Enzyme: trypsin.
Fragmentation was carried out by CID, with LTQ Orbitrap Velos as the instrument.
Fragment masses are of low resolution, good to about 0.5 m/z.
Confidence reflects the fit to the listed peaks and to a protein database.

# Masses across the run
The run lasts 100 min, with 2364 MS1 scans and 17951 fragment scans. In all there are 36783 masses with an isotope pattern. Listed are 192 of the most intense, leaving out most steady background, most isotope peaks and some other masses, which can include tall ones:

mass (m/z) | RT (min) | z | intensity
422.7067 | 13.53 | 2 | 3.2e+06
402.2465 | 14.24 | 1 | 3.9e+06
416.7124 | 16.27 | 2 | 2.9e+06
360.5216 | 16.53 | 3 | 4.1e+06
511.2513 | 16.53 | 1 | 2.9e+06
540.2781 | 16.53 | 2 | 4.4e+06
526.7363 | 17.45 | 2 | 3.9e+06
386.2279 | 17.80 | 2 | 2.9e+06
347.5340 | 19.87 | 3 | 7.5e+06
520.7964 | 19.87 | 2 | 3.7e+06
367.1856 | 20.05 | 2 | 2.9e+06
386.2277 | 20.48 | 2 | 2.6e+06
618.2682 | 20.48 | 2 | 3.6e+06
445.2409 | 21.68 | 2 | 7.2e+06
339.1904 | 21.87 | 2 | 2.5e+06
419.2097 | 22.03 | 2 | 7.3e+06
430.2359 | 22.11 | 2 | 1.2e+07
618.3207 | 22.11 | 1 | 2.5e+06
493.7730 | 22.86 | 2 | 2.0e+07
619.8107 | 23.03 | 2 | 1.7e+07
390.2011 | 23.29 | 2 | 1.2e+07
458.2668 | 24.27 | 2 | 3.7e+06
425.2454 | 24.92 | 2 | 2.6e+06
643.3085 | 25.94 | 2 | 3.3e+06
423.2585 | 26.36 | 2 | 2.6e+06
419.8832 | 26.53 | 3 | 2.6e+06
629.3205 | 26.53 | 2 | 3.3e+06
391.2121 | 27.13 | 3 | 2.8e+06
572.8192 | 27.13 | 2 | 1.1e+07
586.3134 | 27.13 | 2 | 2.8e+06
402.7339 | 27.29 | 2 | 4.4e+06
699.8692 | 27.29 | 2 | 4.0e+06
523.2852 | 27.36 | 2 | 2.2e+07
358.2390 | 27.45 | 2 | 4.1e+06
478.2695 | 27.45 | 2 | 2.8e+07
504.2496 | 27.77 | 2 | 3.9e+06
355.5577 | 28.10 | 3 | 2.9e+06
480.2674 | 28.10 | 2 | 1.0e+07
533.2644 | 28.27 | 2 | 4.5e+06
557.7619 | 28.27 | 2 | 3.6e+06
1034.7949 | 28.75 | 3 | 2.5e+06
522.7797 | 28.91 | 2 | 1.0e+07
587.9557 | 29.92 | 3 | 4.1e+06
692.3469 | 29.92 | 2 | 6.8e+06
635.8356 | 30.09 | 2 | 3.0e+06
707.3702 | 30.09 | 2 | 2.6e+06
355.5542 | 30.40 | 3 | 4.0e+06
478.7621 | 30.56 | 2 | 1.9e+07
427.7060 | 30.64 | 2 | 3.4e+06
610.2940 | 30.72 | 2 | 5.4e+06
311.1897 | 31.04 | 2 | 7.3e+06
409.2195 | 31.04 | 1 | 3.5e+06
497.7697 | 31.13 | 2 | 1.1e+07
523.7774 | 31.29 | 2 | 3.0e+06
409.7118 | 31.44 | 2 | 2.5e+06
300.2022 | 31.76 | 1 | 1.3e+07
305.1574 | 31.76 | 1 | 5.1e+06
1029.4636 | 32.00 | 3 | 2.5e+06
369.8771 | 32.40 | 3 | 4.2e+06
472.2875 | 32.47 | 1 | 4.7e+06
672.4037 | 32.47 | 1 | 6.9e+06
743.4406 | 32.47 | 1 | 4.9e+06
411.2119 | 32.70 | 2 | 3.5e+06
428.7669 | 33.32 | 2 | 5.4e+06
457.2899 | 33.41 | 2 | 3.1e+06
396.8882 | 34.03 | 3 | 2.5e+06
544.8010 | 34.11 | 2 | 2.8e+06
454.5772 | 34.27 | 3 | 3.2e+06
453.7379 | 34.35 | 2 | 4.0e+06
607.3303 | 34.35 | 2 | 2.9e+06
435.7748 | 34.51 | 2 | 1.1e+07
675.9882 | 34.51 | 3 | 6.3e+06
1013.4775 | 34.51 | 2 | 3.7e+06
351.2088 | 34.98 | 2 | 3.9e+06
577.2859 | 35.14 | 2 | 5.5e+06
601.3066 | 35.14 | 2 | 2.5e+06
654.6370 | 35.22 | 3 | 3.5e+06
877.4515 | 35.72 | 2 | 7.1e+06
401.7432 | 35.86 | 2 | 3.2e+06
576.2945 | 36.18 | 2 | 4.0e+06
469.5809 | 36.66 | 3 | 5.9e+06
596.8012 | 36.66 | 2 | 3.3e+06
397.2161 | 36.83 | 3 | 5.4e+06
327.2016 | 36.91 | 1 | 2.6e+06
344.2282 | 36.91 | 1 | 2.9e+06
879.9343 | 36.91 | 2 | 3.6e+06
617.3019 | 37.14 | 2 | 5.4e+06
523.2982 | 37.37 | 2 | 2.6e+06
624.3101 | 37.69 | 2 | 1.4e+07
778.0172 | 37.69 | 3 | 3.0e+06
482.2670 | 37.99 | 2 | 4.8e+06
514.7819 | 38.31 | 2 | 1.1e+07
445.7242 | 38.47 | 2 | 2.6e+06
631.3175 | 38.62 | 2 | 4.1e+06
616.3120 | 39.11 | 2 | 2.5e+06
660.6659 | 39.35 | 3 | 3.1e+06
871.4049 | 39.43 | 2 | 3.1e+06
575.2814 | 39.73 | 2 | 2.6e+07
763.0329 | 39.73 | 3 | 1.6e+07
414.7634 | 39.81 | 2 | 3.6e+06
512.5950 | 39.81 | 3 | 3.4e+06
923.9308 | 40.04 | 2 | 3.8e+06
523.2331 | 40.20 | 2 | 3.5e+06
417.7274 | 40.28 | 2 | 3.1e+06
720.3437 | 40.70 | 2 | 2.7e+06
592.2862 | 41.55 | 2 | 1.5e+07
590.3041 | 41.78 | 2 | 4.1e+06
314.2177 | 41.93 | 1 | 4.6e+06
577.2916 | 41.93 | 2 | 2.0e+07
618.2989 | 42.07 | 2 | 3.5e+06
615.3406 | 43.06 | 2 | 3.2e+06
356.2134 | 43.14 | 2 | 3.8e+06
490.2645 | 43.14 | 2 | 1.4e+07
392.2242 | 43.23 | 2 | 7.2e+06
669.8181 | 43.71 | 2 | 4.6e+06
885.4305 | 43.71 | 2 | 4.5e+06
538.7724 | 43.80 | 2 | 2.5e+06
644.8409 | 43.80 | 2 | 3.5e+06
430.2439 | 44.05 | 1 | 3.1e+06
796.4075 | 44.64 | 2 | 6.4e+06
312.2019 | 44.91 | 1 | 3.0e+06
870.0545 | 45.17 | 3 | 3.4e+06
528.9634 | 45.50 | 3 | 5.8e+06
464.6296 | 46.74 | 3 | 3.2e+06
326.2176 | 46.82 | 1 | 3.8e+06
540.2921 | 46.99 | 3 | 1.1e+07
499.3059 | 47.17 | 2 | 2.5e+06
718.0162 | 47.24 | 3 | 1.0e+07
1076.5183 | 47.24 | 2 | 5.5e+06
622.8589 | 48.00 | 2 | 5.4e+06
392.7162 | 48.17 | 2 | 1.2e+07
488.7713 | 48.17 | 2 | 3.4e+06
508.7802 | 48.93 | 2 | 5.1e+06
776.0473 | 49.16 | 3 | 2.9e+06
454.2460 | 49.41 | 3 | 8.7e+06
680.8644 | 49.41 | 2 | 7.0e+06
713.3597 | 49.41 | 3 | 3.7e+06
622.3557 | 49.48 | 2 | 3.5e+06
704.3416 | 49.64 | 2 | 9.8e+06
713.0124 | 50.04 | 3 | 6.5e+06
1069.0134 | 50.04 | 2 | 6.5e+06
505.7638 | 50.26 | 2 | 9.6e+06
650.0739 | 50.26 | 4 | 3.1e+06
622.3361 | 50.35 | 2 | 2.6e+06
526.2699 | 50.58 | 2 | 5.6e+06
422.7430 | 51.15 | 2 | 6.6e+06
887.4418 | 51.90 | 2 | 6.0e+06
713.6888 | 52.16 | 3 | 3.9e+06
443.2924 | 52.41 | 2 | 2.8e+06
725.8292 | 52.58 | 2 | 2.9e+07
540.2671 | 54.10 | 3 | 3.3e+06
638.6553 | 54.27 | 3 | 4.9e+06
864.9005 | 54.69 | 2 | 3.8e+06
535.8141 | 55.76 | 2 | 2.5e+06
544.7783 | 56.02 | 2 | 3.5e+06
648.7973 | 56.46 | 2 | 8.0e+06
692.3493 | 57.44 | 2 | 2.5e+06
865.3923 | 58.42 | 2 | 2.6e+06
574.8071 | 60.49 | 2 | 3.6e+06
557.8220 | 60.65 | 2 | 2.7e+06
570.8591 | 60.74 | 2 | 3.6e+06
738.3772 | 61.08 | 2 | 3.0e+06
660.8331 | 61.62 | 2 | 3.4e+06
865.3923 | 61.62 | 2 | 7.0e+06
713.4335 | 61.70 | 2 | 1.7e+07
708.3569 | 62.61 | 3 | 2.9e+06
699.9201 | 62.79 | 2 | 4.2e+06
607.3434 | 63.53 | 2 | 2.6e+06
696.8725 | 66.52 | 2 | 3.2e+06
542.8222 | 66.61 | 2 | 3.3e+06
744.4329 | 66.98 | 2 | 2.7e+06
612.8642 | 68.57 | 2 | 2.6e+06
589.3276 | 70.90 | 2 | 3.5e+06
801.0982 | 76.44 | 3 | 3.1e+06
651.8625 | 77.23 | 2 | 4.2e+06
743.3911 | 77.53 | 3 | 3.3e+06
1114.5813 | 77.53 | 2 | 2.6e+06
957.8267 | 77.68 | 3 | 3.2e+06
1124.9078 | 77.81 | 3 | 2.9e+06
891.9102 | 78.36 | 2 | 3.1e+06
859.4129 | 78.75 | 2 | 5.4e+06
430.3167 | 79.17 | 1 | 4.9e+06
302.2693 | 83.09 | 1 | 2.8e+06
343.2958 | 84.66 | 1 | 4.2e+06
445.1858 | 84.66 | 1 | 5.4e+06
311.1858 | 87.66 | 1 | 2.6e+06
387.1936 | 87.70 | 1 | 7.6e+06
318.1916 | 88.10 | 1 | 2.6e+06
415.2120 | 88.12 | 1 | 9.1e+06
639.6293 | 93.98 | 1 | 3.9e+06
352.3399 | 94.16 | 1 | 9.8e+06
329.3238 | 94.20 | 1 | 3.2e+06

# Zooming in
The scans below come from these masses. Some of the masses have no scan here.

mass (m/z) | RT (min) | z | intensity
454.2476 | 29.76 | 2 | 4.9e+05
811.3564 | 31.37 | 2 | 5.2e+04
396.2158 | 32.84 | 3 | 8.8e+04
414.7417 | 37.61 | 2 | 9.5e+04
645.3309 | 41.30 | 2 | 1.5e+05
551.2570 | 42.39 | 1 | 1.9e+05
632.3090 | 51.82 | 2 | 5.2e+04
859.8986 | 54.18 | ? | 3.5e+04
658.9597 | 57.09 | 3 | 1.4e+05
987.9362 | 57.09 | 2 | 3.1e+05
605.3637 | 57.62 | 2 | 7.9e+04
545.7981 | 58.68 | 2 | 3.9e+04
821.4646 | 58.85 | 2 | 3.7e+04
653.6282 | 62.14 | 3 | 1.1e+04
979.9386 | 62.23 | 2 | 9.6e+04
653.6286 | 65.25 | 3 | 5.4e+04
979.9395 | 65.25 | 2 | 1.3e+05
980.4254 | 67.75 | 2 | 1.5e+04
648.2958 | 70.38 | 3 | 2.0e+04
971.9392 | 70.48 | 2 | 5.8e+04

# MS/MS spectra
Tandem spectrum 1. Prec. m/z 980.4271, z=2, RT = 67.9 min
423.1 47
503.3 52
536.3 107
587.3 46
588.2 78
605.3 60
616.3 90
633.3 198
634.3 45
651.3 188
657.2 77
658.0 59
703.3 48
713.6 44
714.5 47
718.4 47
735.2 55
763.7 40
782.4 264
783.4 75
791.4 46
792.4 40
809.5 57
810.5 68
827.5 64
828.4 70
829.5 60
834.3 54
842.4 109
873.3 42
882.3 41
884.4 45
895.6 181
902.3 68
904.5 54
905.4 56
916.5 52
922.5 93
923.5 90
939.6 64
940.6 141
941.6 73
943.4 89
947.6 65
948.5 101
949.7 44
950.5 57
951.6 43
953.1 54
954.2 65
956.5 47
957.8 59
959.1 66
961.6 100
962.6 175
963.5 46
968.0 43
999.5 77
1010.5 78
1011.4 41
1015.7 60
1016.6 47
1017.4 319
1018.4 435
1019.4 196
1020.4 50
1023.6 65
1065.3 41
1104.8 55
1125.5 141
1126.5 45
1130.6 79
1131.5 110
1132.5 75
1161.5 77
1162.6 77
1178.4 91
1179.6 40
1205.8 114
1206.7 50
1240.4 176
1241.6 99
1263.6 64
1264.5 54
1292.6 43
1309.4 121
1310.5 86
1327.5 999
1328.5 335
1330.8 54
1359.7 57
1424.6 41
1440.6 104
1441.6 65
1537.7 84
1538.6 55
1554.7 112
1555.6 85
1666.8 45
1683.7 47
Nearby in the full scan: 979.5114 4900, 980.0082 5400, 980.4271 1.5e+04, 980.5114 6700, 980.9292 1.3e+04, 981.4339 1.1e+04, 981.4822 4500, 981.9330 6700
Explained peaks: 423.1: y3; 503.3: b4-NH3; 536.3: y4; 605.3: a5; 616.3: b5-NH3; 633.3: b5; 651.3: y5; 703.3: b6-NH3; 782.4: y6; 783.4: y6 13C; 842.4: y14++; 895.6: y7; 950.5: b8; 951.6: b8 13C; 1010.5: y8; 1011.4: y8 13C; 1125.5: y9; 1126.5: y9 13C; 1161.5: b10-NH3; 1178.4: b10; 1179.6: b10 13C; 1240.4: y10; 1241.6: y10 13C; 1292.6: b11-NH3; 1327.5: y11; 1328.5: y11 13C; 1424.6: b12; 1440.6: y12; 1441.6: y12 13C; 1537.7: b13; 1538.6: b13 13C; 1554.7: y13; 1555.6: y13 13C; 1683.7: y14
ID: YIENISDDDIMN(+0.98)LEM(+15.99)K, probability 99%

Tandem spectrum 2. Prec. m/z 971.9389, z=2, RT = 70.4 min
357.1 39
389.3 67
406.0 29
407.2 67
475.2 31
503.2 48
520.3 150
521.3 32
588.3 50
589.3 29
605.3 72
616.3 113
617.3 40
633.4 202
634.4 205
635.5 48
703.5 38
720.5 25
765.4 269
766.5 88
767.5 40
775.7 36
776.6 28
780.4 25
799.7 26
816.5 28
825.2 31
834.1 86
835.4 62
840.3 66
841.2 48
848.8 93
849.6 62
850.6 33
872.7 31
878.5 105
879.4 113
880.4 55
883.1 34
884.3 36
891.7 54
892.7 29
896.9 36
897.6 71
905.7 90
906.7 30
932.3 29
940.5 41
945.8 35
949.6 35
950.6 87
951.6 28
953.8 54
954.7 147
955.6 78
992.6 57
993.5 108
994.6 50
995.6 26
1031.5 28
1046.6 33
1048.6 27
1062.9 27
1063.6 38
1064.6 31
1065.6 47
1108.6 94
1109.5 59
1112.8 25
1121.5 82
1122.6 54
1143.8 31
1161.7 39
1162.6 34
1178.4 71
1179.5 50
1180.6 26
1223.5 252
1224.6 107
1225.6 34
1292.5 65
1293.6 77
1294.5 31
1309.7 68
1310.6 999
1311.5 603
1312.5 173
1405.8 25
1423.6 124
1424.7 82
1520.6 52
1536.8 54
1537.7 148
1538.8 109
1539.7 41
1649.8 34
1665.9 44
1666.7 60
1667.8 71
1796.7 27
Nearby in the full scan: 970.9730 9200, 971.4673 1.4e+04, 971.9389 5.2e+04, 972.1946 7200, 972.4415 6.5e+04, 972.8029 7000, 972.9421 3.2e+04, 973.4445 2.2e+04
Compared with scan 1, this peptide measures about 16.98 Da lighter. The peaks in common include scan 1's b5 and b8. Shifted by that mass: scan 1's y5 to 634.4, y6 to 765.4, y7 to 878.5, y8 to 993.5, y9 to 1108.6.
Explained peaks: 407.2: y3; 503.2: b4-NH3; 520.3: b4 or y4; 605.3: a5; 616.3: b5-NH3 or y5-H2O; 633.4: b5; 634.4: y5; 635.5: y5 13C; 720.5: b6; 765.4: y6; 766.5: y6 13C; 834.1: y14++; 835.4: b7; 878.5: y7; 950.6: b8; 951.6: b8 13C; 993.5: y8; 994.6: y8 13C; 1065.6: b9; 1108.6: y9; 1109.5: y9 13C; 1223.5: y10; 1224.6: y10 13C; 1293.6: y11-NH3; 1294.5: y11-NH3 13C; 1309.7: b11; 1310.6: y11; 1311.5: y11 13C; 1423.6: b12 or y12; 1520.6: y13-NH3; 1536.8: b13; 1537.7: y13; 1538.8: y13 13C; 1649.8: y14-NH3; 1665.9: b14; 1666.7: y14; 1667.8: y14 13C
ID: YIENISDDDIMNLEMK, probability 99%

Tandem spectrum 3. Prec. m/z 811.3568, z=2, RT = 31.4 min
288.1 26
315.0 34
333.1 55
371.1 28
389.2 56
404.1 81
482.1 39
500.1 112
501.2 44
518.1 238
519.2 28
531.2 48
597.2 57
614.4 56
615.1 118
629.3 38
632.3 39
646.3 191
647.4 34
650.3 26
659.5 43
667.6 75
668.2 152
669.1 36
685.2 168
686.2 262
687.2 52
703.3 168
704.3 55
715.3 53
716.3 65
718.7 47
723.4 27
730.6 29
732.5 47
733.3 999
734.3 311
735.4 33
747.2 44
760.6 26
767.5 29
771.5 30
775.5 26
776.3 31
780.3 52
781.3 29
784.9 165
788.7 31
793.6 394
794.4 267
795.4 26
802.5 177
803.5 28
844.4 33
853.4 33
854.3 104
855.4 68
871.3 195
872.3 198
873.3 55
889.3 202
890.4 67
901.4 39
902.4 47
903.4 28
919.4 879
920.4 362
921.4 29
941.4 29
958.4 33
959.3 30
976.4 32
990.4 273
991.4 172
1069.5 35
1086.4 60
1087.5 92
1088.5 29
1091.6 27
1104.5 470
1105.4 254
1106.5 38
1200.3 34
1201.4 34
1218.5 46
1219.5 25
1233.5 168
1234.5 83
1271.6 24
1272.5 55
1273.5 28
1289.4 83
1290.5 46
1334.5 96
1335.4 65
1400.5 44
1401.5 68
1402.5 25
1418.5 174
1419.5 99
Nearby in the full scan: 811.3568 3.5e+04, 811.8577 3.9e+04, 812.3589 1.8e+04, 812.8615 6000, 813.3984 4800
Explained peaks: 288.1: b3; 333.1: y3; 371.1: b4-H2O; 389.2: b4; 404.1: y4; 500.1: b5-H2O; 518.1: b5 or y5; 615.1: b6-NH3; 629.3: y6-NH3; 632.3: b6; 646.3: y6; 647.4: y6 13C; 668.2: y12++; 685.2: b7-H2O; 686.2: b7-NH3; 687.2: b7-NH3 13C; 703.3: b7; 704.3: b7 13C; 715.3: y7-H2O; 716.3: y7-NH3; 733.3: y7; 734.3: y7 13C; 802.5: precursor-H2O++; 871.3: b8-H2O; 872.3: b8-NH3; 873.3: b8-NH3 13C; 889.3: b8; 890.4: b8 13C; 901.4: y8-H2O; 902.4: y8-NH3; 903.4: y8-NH3 13C; 919.4: y8; 920.4: y8 13C; 958.4: b9-H2O; 976.4: b9; 990.4: y9; 991.4: y9 13C; 1087.5: b10-NH3 or y10-NH3; 1104.5: y10; 1105.4: y10 13C; 1201.4: b11-NH3; 1218.5: b11; 1219.5: b11 13C; 1233.5: y11; 1234.5: y11 13C; 1271.6: b12-H2O; 1272.5: b12-NH3; 1273.5: b12-NH3 13C; 1289.4: b12; 1290.5: b12 13C; 1334.5: y12; 1335.4: y12 13C; 1400.5: b13-H2O; 1401.5: b13-NH3; 1402.5: b13-NH3 13C; 1418.5: b13; 1419.5: b13 13C
ID: TGETENAWSQNAEGK, probability 99%

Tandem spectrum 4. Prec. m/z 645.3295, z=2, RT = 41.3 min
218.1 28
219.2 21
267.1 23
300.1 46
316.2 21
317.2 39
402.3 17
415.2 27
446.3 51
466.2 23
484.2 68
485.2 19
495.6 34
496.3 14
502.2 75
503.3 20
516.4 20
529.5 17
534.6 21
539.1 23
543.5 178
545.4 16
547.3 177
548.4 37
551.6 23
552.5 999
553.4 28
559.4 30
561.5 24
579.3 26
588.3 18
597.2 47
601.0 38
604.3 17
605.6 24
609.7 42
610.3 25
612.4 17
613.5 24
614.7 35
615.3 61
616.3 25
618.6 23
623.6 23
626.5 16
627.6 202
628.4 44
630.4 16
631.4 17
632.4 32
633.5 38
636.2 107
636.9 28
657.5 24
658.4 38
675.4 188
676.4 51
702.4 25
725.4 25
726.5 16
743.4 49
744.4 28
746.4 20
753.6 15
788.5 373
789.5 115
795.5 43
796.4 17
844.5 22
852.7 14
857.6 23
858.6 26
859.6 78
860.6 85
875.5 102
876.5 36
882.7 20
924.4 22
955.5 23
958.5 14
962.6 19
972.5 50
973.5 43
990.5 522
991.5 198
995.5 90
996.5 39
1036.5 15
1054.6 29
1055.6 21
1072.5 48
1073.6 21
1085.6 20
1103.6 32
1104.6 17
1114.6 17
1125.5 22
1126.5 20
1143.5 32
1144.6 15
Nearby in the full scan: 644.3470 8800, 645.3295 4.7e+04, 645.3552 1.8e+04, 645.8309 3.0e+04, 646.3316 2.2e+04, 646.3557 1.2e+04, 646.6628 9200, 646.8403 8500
Explained peaks: 218.1: y2; 300.1: b3; 317.2: y3; 415.2: b4; 446.3: y4; 484.2: b5-H2O; 502.2: b5; 503.3: b5 13C; 543.5: y10-H2O++; 547.3: y5; 548.4: y5 13C; 552.5: y10++; 597.2: b6-H2O; 615.3: b6; 616.3: b6 13C; 636.2: precursor-H2O++; 657.5: y6-H2O; 658.4: y6-NH3; 675.4: y6; 676.4: y6 13C; 725.4: b7-H2O; 743.4: b7; 744.4: b7 13C; 788.5: y7; 789.5: y7 13C; 844.5: b8; 857.6: y8-H2O; 875.5: y8; 876.5: y8 13C; 955.5: b9-H2O; 972.5: y9-H2O; 990.5: y9; 991.5: y9 13C; 1054.6: b10-H2O; 1072.5: b10; 1073.6: b10 13C; 1103.6: y10; 1104.6: y10 13C; 1125.5: b11-H2O; 1143.5: b11; 1144.6: b11 13C
ID: ADLN(+0.98)SLQTEVAK, probability 99%

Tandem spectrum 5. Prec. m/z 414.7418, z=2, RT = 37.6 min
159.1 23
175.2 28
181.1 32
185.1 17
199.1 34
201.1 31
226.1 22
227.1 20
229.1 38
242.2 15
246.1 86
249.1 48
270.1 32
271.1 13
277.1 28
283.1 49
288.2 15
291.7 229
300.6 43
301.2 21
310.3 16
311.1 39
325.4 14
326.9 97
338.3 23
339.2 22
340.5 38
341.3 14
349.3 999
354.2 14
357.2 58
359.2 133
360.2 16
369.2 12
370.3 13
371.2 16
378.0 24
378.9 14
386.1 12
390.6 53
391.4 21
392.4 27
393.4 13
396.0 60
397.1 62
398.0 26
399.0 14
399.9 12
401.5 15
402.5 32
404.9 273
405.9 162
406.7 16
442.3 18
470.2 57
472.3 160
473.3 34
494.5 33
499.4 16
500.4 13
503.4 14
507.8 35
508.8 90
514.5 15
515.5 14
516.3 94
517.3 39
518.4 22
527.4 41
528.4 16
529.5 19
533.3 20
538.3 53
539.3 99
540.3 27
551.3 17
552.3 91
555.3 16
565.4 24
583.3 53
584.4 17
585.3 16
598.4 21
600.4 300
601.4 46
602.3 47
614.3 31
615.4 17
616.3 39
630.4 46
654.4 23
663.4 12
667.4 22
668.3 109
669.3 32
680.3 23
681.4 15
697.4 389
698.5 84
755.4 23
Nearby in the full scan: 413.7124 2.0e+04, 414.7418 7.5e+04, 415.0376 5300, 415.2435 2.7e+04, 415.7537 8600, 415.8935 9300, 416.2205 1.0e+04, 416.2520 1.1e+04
Explained peaks: 175.2: y1; 201.1: a2; 229.1: b2; 246.1: y2; 349.3: y6++; 357.2: b3; 359.2: y3; 360.2: y3 13C; 470.2: b4; 472.3: y4; 473.3: y4 13C; 600.4: y5; 601.4: y5 13C; 654.4: b6; 680.3: y6-NH3; 697.4: y6; 698.5: y6 13C
ID: MPQLIAR, probability 90%

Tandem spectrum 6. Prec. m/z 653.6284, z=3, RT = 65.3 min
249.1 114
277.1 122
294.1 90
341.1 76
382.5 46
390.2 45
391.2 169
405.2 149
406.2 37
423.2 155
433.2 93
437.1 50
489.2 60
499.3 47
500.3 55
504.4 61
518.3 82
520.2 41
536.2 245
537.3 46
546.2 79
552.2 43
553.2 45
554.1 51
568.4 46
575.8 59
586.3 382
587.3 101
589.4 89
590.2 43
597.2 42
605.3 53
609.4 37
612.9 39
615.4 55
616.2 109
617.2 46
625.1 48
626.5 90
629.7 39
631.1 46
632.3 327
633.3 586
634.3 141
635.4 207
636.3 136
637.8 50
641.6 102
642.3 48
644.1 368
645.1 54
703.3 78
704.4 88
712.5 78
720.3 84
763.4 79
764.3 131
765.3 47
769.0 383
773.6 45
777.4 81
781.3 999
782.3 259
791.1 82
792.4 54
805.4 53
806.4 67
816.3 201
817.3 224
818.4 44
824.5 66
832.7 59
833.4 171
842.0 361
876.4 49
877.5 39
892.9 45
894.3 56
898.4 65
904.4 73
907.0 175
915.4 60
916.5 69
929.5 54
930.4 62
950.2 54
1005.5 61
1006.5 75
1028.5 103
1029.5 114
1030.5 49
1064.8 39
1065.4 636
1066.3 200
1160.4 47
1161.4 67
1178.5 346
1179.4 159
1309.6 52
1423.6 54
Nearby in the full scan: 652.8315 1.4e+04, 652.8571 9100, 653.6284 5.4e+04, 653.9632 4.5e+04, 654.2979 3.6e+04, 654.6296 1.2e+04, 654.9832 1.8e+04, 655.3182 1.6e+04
Against scan 1, the neutral mass is about 0.98 Da lighter. Shared peaks include scan 1's b5, b10, y3, y4 and y14++.
Explained peaks: 249.1: a2; 277.1: b2 or y2-NH3; 294.1: y2; 391.2: y6++; 405.2: y3-H2O; 423.2: y3; 518.3: y4-H2O; 520.2: b4; 536.2: y4; 537.3: y4 13C; 605.3: a5; 615.4: b5-H2O; 616.2: b5-NH3; 617.2: b5-NH3 13C; 632.3: y5-H2O; 633.3: b5; 634.3: b5 13C; 720.3: b6 or y12++; 763.4: y6-H2O; 764.3: y6-NH3; 765.3: y6-NH3 13C; 769.0: b13++; 777.4: y13++; 781.3: y6; 782.3: y6 13C; 817.3: b7-H2O; 833.4: b14++; 842.0: y14++; 876.4: y7-H2O; 907.0: b15++; 1065.4: b9; 1066.3: b9 13C; 1178.5: b10; 1179.4: b10 13C; 1309.6: b11; 1423.6: b12
ID: YIENISDDDIMNLEM(+15.99)K, probability 99%

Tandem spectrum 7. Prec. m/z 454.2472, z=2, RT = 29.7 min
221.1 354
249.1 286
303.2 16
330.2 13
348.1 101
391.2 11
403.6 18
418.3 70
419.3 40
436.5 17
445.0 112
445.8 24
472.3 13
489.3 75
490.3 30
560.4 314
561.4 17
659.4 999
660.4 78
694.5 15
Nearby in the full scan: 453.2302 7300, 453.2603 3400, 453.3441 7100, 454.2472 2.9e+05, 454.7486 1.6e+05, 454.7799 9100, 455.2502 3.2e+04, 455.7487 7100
Explained peaks: 221.1: a2; 249.1: b2; 330.2: b3-H2O; 348.1: b3; 418.3: y4; 419.3: b4; 445.0: precursor-H2O++; 489.3: y5; 490.3: b5; 560.4: y6; 561.4: y6 13C; 659.4: y7; 660.4: y7 13C
ID: TFVAAGVDK, probability 99%

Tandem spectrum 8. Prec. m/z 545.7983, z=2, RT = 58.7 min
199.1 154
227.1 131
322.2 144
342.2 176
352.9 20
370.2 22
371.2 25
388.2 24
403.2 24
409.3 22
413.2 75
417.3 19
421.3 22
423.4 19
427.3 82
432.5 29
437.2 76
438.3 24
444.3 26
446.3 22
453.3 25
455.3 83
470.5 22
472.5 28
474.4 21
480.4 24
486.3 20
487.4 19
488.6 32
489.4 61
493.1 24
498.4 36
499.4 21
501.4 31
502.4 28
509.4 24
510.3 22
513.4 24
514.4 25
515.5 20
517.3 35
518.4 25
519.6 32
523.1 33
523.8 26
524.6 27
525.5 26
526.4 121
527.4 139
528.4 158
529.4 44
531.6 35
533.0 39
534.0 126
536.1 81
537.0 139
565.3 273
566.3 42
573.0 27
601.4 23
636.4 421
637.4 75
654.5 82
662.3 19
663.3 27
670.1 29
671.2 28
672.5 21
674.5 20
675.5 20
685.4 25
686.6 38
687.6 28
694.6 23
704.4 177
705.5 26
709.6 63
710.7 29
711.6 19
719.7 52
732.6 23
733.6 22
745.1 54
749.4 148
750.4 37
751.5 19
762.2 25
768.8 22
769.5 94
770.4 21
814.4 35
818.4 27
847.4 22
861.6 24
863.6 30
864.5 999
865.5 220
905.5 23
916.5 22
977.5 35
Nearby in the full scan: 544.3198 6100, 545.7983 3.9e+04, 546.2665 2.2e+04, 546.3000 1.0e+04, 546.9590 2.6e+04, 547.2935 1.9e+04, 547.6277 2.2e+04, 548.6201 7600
Explained peaks: 199.1: a2; 227.1: b2; 322.2: y2; 342.2: b3; 427.3: a4; 455.3: b4; 526.4: b5; 537.0: precursor-H2O++; 565.3: y4; 566.3: y4 13C; 636.4: y5; 654.5: b6; 749.4: y6; 750.4: y6 13C; 769.5: b7; 770.4: b7 13C; 847.4: y7-NH3; 864.5: y7; 865.5: y7 13C; 916.5: b8; 977.5: y8
ID: IIDLAQDFR, probability 99%

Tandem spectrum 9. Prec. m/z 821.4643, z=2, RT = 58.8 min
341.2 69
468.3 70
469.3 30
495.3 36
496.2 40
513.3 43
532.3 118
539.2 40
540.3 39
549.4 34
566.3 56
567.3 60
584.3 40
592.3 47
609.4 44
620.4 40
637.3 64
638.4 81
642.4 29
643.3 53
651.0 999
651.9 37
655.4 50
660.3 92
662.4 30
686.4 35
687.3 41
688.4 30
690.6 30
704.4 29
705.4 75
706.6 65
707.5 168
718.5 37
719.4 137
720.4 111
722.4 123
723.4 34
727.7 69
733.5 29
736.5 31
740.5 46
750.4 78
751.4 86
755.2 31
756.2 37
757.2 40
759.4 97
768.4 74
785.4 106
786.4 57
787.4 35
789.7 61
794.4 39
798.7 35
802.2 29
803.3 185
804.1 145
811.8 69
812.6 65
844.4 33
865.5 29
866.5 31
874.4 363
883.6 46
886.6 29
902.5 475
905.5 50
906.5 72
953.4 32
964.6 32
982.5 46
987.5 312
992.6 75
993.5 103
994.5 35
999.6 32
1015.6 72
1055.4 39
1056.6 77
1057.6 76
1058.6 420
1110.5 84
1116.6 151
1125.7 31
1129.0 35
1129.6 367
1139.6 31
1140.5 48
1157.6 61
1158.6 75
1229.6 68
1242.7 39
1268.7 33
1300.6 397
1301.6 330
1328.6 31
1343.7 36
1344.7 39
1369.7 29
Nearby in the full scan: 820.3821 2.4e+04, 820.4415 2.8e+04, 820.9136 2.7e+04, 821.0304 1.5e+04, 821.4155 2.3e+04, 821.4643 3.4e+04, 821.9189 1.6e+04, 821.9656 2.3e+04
Explained peaks: 495.3: b5-H2O; 496.2: b5-NH3; 513.3: b5; 532.3: y5; 566.3: b6-H2O; 567.3: b6-NH3; 584.3: b6; 637.3: b7-H2O; 638.4: b7-NH3; 643.3: y6-NH3; 655.4: b7; 660.3: y6; 740.5: a8; 750.4: b8-H2O; 751.4: b8-NH3; 759.4: y7; 768.4: b8; 865.5: b9-H2O; 866.5: b9-NH3; 874.4: y8; 883.6: b9; 964.6: b10-H2O; 982.5: b10; 987.5: y9; 1058.6: y10; 1110.5: b11; 1129.6: y11; 1139.6: a12; 1242.7: y12; 1268.7: b13
ID: LTANLAALDVQGTLNK, probability 99%

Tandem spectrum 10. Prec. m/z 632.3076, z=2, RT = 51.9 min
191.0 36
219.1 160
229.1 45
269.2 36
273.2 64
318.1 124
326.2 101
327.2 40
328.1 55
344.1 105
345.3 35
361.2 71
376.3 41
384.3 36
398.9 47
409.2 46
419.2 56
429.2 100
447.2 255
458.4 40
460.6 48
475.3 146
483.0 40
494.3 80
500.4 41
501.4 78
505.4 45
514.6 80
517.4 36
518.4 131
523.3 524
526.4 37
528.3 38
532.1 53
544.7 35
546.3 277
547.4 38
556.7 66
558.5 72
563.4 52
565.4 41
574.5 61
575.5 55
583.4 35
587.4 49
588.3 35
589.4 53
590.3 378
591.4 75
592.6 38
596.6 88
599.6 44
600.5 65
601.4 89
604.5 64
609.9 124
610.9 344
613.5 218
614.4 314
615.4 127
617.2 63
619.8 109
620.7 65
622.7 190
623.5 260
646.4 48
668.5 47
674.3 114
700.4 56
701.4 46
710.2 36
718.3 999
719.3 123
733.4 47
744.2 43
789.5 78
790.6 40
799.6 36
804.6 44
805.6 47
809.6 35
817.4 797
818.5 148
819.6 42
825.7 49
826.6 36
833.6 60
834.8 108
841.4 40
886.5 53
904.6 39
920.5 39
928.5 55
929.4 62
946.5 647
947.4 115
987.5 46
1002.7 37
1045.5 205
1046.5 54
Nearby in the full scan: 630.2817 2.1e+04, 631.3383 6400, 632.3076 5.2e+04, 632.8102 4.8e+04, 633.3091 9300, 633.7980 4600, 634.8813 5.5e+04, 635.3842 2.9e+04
Explained peaks: 219.1: b2; 318.1: b3; 344.1: y2-NH3; 361.2: y2; 419.2: a4; 429.2: b4-H2O; 447.2: b4; 475.3: y3; 523.3: y8++; 528.3: b5-H2O; 546.3: b5; 547.4: b5 13C; 590.3: y4; 591.4: y4 13C; 623.5: precursor-H2O++; 674.3: b6; 700.4: y5-H2O; 718.3: y5; 719.3: y5 13C; 789.5: b7; 790.6: b7 13C; 817.4: y6; 818.5: y6 13C; 886.5: b8-NH3; 928.5: y7-H2O; 929.4: y7-NH3; 946.5: y7; 947.4: y7 13C; 1045.5: y8; 1046.5: y8 13C
ID: FAVEVQDNWR, probability 99%

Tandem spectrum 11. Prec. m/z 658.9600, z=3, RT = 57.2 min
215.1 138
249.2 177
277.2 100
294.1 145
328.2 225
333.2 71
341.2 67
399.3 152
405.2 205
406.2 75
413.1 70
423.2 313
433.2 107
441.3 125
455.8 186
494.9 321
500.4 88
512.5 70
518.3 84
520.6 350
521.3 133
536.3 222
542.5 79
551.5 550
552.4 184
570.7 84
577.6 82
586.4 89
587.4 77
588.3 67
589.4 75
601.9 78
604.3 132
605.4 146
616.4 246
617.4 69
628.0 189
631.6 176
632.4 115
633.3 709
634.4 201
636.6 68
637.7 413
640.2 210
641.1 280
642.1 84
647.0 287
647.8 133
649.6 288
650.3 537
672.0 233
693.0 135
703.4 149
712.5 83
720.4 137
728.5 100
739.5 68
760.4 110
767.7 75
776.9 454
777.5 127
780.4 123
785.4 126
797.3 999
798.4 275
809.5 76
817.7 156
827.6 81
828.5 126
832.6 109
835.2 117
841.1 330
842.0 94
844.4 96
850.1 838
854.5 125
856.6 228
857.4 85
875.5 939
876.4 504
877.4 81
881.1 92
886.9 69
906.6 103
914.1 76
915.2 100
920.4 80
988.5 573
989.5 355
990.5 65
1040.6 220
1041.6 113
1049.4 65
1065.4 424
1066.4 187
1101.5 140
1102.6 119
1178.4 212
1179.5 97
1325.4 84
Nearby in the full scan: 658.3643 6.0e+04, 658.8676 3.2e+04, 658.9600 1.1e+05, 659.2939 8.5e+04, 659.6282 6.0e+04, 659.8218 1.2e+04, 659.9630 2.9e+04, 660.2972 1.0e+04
Against scan 6, the neutral mass is about 15.99 Da heavier. Shared peaks include scan 6's b5, b9, y2, y3 and y4. Shifted by that mass, divided by the ion's charge: scan 6's b13++ to 776.9, b15++ to 915.2, y6 to 797.3, y6++ to 399.3, y13++ to 785.4.
Explained peaks: 249.2: a2; 277.2: b2; 294.1: y2; 399.3: y6++; 405.2: y3-H2O; 423.2: y3; 455.8: y7++; 518.3: y4-H2O; 536.3: y4; 570.7: y9++; 605.4: a5; 633.3: b5; 634.4: b5 13C; 650.3: y5; 672.0: y11++; 703.4: b6-NH3; 720.4: b6; 728.5: y12++; 776.9: b13++; 785.4: y13++; 797.3: y6; 798.4: y6 13C; 841.1: b14++ or y14-H2O++; 850.1: y14++; 906.6: y15++; 915.2: b15++; 1065.4: b9; 1066.4: b9 13C
ID: YIENISDDDIM(+15.99)NLEM(+15.99)K, probability 99%

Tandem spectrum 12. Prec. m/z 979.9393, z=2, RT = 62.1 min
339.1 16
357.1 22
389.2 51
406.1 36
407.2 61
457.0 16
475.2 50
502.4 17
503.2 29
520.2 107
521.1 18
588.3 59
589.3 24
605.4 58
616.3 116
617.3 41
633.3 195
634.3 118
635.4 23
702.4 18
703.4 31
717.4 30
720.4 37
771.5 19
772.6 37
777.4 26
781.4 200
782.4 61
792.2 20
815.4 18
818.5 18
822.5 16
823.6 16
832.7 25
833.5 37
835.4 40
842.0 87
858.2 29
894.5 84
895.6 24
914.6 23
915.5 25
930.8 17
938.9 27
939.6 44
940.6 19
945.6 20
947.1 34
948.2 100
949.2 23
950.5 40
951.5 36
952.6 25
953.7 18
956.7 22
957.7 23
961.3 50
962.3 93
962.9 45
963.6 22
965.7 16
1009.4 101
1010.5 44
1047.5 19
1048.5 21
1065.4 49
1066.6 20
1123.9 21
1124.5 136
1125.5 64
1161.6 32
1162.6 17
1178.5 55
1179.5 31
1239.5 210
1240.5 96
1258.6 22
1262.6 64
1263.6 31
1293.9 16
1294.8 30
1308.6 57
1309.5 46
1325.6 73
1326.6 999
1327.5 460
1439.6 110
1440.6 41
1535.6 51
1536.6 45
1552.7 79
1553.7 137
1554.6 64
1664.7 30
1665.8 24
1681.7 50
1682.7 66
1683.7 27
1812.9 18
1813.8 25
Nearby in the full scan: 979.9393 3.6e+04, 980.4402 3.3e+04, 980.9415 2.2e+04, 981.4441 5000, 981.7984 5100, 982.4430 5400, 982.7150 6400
The same neutral mass as scan 6, at another charge, but 3 min earlier. A modification may sit on another residue here, which would move the fragments between the two sites. The peaks in common include scan 6's b5, b9, b10, y6, y13++ and y14++.
Explained peaks: 406.1: b3; 407.2: y3; 520.2: b4 or y4; 605.4: a5; 616.3: b5-NH3 or y5-H2O; 633.3: b5; 634.3: y5; 635.4: y5 13C; 703.4: b6-NH3; 777.4: y13++; 781.4: y6; 782.4: y6 13C; 835.4: b7; 842.0: y14++; 894.5: y7; 895.6: y7 13C; 950.5: b8; 1009.4: y8; 1010.5: y8 13C; 1065.4: b9; 1124.5: y9; 1125.5: y9 13C; 1161.6: b10-NH3; 1162.6: b10-NH3 13C; 1178.5: b10; 1179.5: b10 13C; 1239.5: y10; 1240.5: y10 13C; 1325.6: b11; 1326.6: y11; 1327.5: y11 13C; 1439.6: y12 or b12; 1552.7: b13; 1553.7: y13; 1554.6: y13 13C; 1681.7: b14; 1682.7: y14; 1683.7: y14 13C
ID: YIENISDDDIM(+15.99)NLEMK, probability 98%

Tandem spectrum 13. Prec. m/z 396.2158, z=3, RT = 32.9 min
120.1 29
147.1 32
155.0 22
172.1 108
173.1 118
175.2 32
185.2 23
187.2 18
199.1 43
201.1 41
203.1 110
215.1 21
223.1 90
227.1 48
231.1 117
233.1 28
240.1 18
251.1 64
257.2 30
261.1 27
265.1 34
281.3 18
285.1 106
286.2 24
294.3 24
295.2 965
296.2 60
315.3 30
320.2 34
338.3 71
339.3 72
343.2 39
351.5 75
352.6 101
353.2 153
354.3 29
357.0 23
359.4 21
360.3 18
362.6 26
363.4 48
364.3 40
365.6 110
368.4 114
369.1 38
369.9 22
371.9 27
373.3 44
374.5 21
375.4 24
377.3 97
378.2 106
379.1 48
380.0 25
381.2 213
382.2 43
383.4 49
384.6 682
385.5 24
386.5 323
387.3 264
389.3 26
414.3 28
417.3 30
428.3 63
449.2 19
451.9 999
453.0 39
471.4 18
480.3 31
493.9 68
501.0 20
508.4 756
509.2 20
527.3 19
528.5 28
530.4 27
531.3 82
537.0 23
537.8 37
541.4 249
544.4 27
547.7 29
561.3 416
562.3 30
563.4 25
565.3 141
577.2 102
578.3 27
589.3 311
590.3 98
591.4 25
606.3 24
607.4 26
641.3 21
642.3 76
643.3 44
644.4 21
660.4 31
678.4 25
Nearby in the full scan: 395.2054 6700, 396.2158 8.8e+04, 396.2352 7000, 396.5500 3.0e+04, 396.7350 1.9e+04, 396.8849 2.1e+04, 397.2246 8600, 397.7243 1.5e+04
Explained peaks: 172.1: b2; 285.1: b3; 295.2: y4++; 368.4: b7++; 377.3: y9+++; 381.2: b4-NH3; 382.2: b4-NH3 13C; 451.9: y7++; 508.4: y8++; 565.3: y9++; 589.3: y4; 590.3: y4 13C
ID: GNLISIHNYR, probability 99%

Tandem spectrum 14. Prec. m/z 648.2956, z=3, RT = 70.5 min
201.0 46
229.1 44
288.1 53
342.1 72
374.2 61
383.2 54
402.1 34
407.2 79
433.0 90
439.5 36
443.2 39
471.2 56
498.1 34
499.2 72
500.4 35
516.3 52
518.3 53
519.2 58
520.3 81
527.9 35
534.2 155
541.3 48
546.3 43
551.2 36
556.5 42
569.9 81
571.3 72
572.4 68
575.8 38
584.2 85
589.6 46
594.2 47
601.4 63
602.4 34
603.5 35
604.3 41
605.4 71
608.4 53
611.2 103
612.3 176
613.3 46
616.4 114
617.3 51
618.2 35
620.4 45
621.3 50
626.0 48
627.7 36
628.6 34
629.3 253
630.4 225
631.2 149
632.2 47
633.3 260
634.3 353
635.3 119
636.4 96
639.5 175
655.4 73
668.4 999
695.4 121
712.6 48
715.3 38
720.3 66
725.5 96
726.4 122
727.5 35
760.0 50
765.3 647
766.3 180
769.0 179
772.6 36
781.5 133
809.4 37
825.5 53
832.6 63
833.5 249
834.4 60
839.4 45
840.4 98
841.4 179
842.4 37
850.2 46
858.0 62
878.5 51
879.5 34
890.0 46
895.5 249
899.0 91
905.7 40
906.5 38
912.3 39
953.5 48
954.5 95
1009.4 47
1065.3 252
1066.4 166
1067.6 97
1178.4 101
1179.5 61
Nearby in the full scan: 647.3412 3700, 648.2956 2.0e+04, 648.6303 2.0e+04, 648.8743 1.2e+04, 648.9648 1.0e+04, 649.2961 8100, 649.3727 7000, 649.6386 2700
The same neutral mass as scan 2, in a different charge state and at about the same time. The peaks in common include scan 2's b5, b6, b9, y3, y5, y6 and y7.
Explained peaks: 407.2: y3; 520.3: y4; 612.3: y10++; 633.3: b5; 634.3: y5; 635.3: y5 13C; 720.3: b6; 765.3: y6; 766.3: y6 13C; 769.0: b13++; 833.5: b14++; 878.5: y7; 879.5: y7 13C; 899.0: b15++; 1065.3: b9; 1066.4: b9 13C; 1178.4: b10; 1179.5: b10 13C
ID: YIENISDDDIMNLEMK, probability 99%

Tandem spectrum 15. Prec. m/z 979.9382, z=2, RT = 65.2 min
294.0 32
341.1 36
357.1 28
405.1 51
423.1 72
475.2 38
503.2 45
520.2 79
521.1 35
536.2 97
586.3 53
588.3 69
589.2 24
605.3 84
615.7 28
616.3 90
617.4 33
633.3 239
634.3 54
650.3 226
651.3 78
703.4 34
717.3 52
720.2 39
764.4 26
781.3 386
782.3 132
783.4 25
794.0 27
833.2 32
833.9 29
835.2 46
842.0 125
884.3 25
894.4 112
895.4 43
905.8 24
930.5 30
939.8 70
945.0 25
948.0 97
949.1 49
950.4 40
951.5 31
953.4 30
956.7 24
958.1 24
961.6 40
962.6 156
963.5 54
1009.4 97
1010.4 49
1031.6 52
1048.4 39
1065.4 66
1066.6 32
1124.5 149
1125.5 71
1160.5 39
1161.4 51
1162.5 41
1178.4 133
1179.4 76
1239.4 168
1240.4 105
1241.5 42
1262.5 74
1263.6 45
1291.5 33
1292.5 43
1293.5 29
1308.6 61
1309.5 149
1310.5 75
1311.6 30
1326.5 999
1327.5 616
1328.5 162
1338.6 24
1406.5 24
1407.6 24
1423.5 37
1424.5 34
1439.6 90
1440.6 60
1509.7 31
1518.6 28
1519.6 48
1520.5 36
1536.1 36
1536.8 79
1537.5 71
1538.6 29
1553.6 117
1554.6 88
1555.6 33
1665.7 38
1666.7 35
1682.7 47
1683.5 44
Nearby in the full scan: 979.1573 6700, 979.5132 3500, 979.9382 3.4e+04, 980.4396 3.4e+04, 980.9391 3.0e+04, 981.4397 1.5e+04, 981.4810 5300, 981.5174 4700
The same neutral mass as scan 6, at another charge and at about the same time. Recurring here: scan 6's b10, b11, b12, y2, y3, y4, y6 and y14++.
Explained peaks: 294.0: y2; 405.1: y3-H2O; 423.1: y3; 503.2: b4-NH3; 520.2: b4; 521.1: b4 13C; 536.2: y4; 605.3: a5; 616.3: b5-NH3; 617.4: b5-NH3 13C; 633.3: b5; 634.3: b5 13C; 650.3: y5; 651.3: y5 13C; 703.4: b6-NH3; 764.4: y6-NH3; 781.3: y6; 782.3: y6 13C; 835.2: b7; 842.0: y14++; 894.4: y7; 895.4: y7 13C; 950.4: b8; 951.5: b8 13C; 1009.4: y8; 1010.4: y8 13C; 1048.4: b9-NH3; 1065.4: b9; 1066.6: b9 13C; 1124.5: y9; 1125.5: y9 13C; 1160.5: b10-H2O; 1161.4: b10-NH3; 1162.5: b10-NH3 13C; 1178.4: b10; 1179.4: b10 13C; 1239.4: y10; 1240.4: y10 13C; 1291.5: b11-H2O; 1292.5: b11-NH3; 1293.5: b11-NH3 13C; 1309.5: b11; 1310.5: b11 13C; 1326.5: y11; 1327.5: y11 13C; 1406.5: b12-NH3; 1407.6: b12-NH3 13C; 1423.5: b12; 1424.5: b12 13C; 1439.6: y12; 1440.6: y12 13C; 1518.6: b13-H2O; 1519.6: b13-NH3; 1520.5: b13-NH3 13C; 1553.6: y13; 1554.6: y13 13C; 1682.7: y14; 1683.5: y14 13C
ID: YIENISDDDIMNLEM(+15.99)K, probability 99%

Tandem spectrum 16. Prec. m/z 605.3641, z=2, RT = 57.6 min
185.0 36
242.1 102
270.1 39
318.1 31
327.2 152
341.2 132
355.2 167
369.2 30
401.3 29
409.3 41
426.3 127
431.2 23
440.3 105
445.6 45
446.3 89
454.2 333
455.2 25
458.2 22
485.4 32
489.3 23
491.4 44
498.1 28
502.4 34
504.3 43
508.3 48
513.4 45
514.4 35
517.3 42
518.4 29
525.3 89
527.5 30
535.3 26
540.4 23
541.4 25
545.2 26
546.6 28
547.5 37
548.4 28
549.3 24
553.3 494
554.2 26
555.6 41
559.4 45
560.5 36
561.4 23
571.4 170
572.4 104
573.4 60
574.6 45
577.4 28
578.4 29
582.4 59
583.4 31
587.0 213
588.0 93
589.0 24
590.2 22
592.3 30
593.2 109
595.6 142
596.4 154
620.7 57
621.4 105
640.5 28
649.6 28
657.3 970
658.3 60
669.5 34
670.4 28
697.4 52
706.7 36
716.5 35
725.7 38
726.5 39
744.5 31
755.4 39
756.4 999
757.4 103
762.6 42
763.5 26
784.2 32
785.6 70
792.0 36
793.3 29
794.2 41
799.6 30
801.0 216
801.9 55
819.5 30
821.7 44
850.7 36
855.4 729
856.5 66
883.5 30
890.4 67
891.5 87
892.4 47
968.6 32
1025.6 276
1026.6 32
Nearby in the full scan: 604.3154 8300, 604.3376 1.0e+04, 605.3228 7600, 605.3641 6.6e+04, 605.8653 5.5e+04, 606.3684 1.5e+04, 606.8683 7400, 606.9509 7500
Explained peaks: 185.0: b2; 242.1: b3; 318.1: y3; 327.2: a4; 355.2: b4; 426.3: a5; 431.2: y4; 454.2: b5; 455.2: b5 13C; 525.3: a6; 535.3: b6-H2O; 553.3: b6; 554.2: b6 13C; 596.4: precursor-H2O++; 657.3: y6; 658.3: y6 13C; 756.4: y7; 757.4: y7 13C; 855.4: y8; 856.5: y8 13C; 1025.6: y10; 1026.6: y10 13C
ID: AIGLVVPELNGK, probability 99%

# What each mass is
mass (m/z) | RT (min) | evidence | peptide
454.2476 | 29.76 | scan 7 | TFVAAGVDK
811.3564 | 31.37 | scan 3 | TGETENAWSQNAEGK
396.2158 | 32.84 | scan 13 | GNLISIHNYR
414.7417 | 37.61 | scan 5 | MPQLIAR
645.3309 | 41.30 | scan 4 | ADLN(+0.98)SLQTEVAK
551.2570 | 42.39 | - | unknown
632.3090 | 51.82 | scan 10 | FAVEVQDNWR
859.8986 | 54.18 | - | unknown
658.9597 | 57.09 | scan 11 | YIENISDDDIM(+15.99)NLEM(+15.99)K
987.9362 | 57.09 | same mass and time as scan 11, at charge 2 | YIENISDDDIM(+15.99)NLEM(+15.99)K
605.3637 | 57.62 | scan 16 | AIGLVVPELNGK
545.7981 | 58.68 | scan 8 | IIDLAQDFR
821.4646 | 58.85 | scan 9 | LTANLAALDVQGTLNK
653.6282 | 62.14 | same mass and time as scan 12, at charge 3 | YIENISDDDIM(+15.99)NLEMK
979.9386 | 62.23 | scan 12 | YIENISDDDIM(+15.99)NLEMK
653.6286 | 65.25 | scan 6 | YIENISDDDIMNLEM(+15.99)K
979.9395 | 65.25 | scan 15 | YIENISDDDIMNLEM(+15.99)K
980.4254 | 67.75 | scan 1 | YIENISDDDIMN(+0.98)LEM(+15.99)K
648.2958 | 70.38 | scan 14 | YIENISDDDIMNLEMK
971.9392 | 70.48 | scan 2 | YIENISDDDIMNLEMK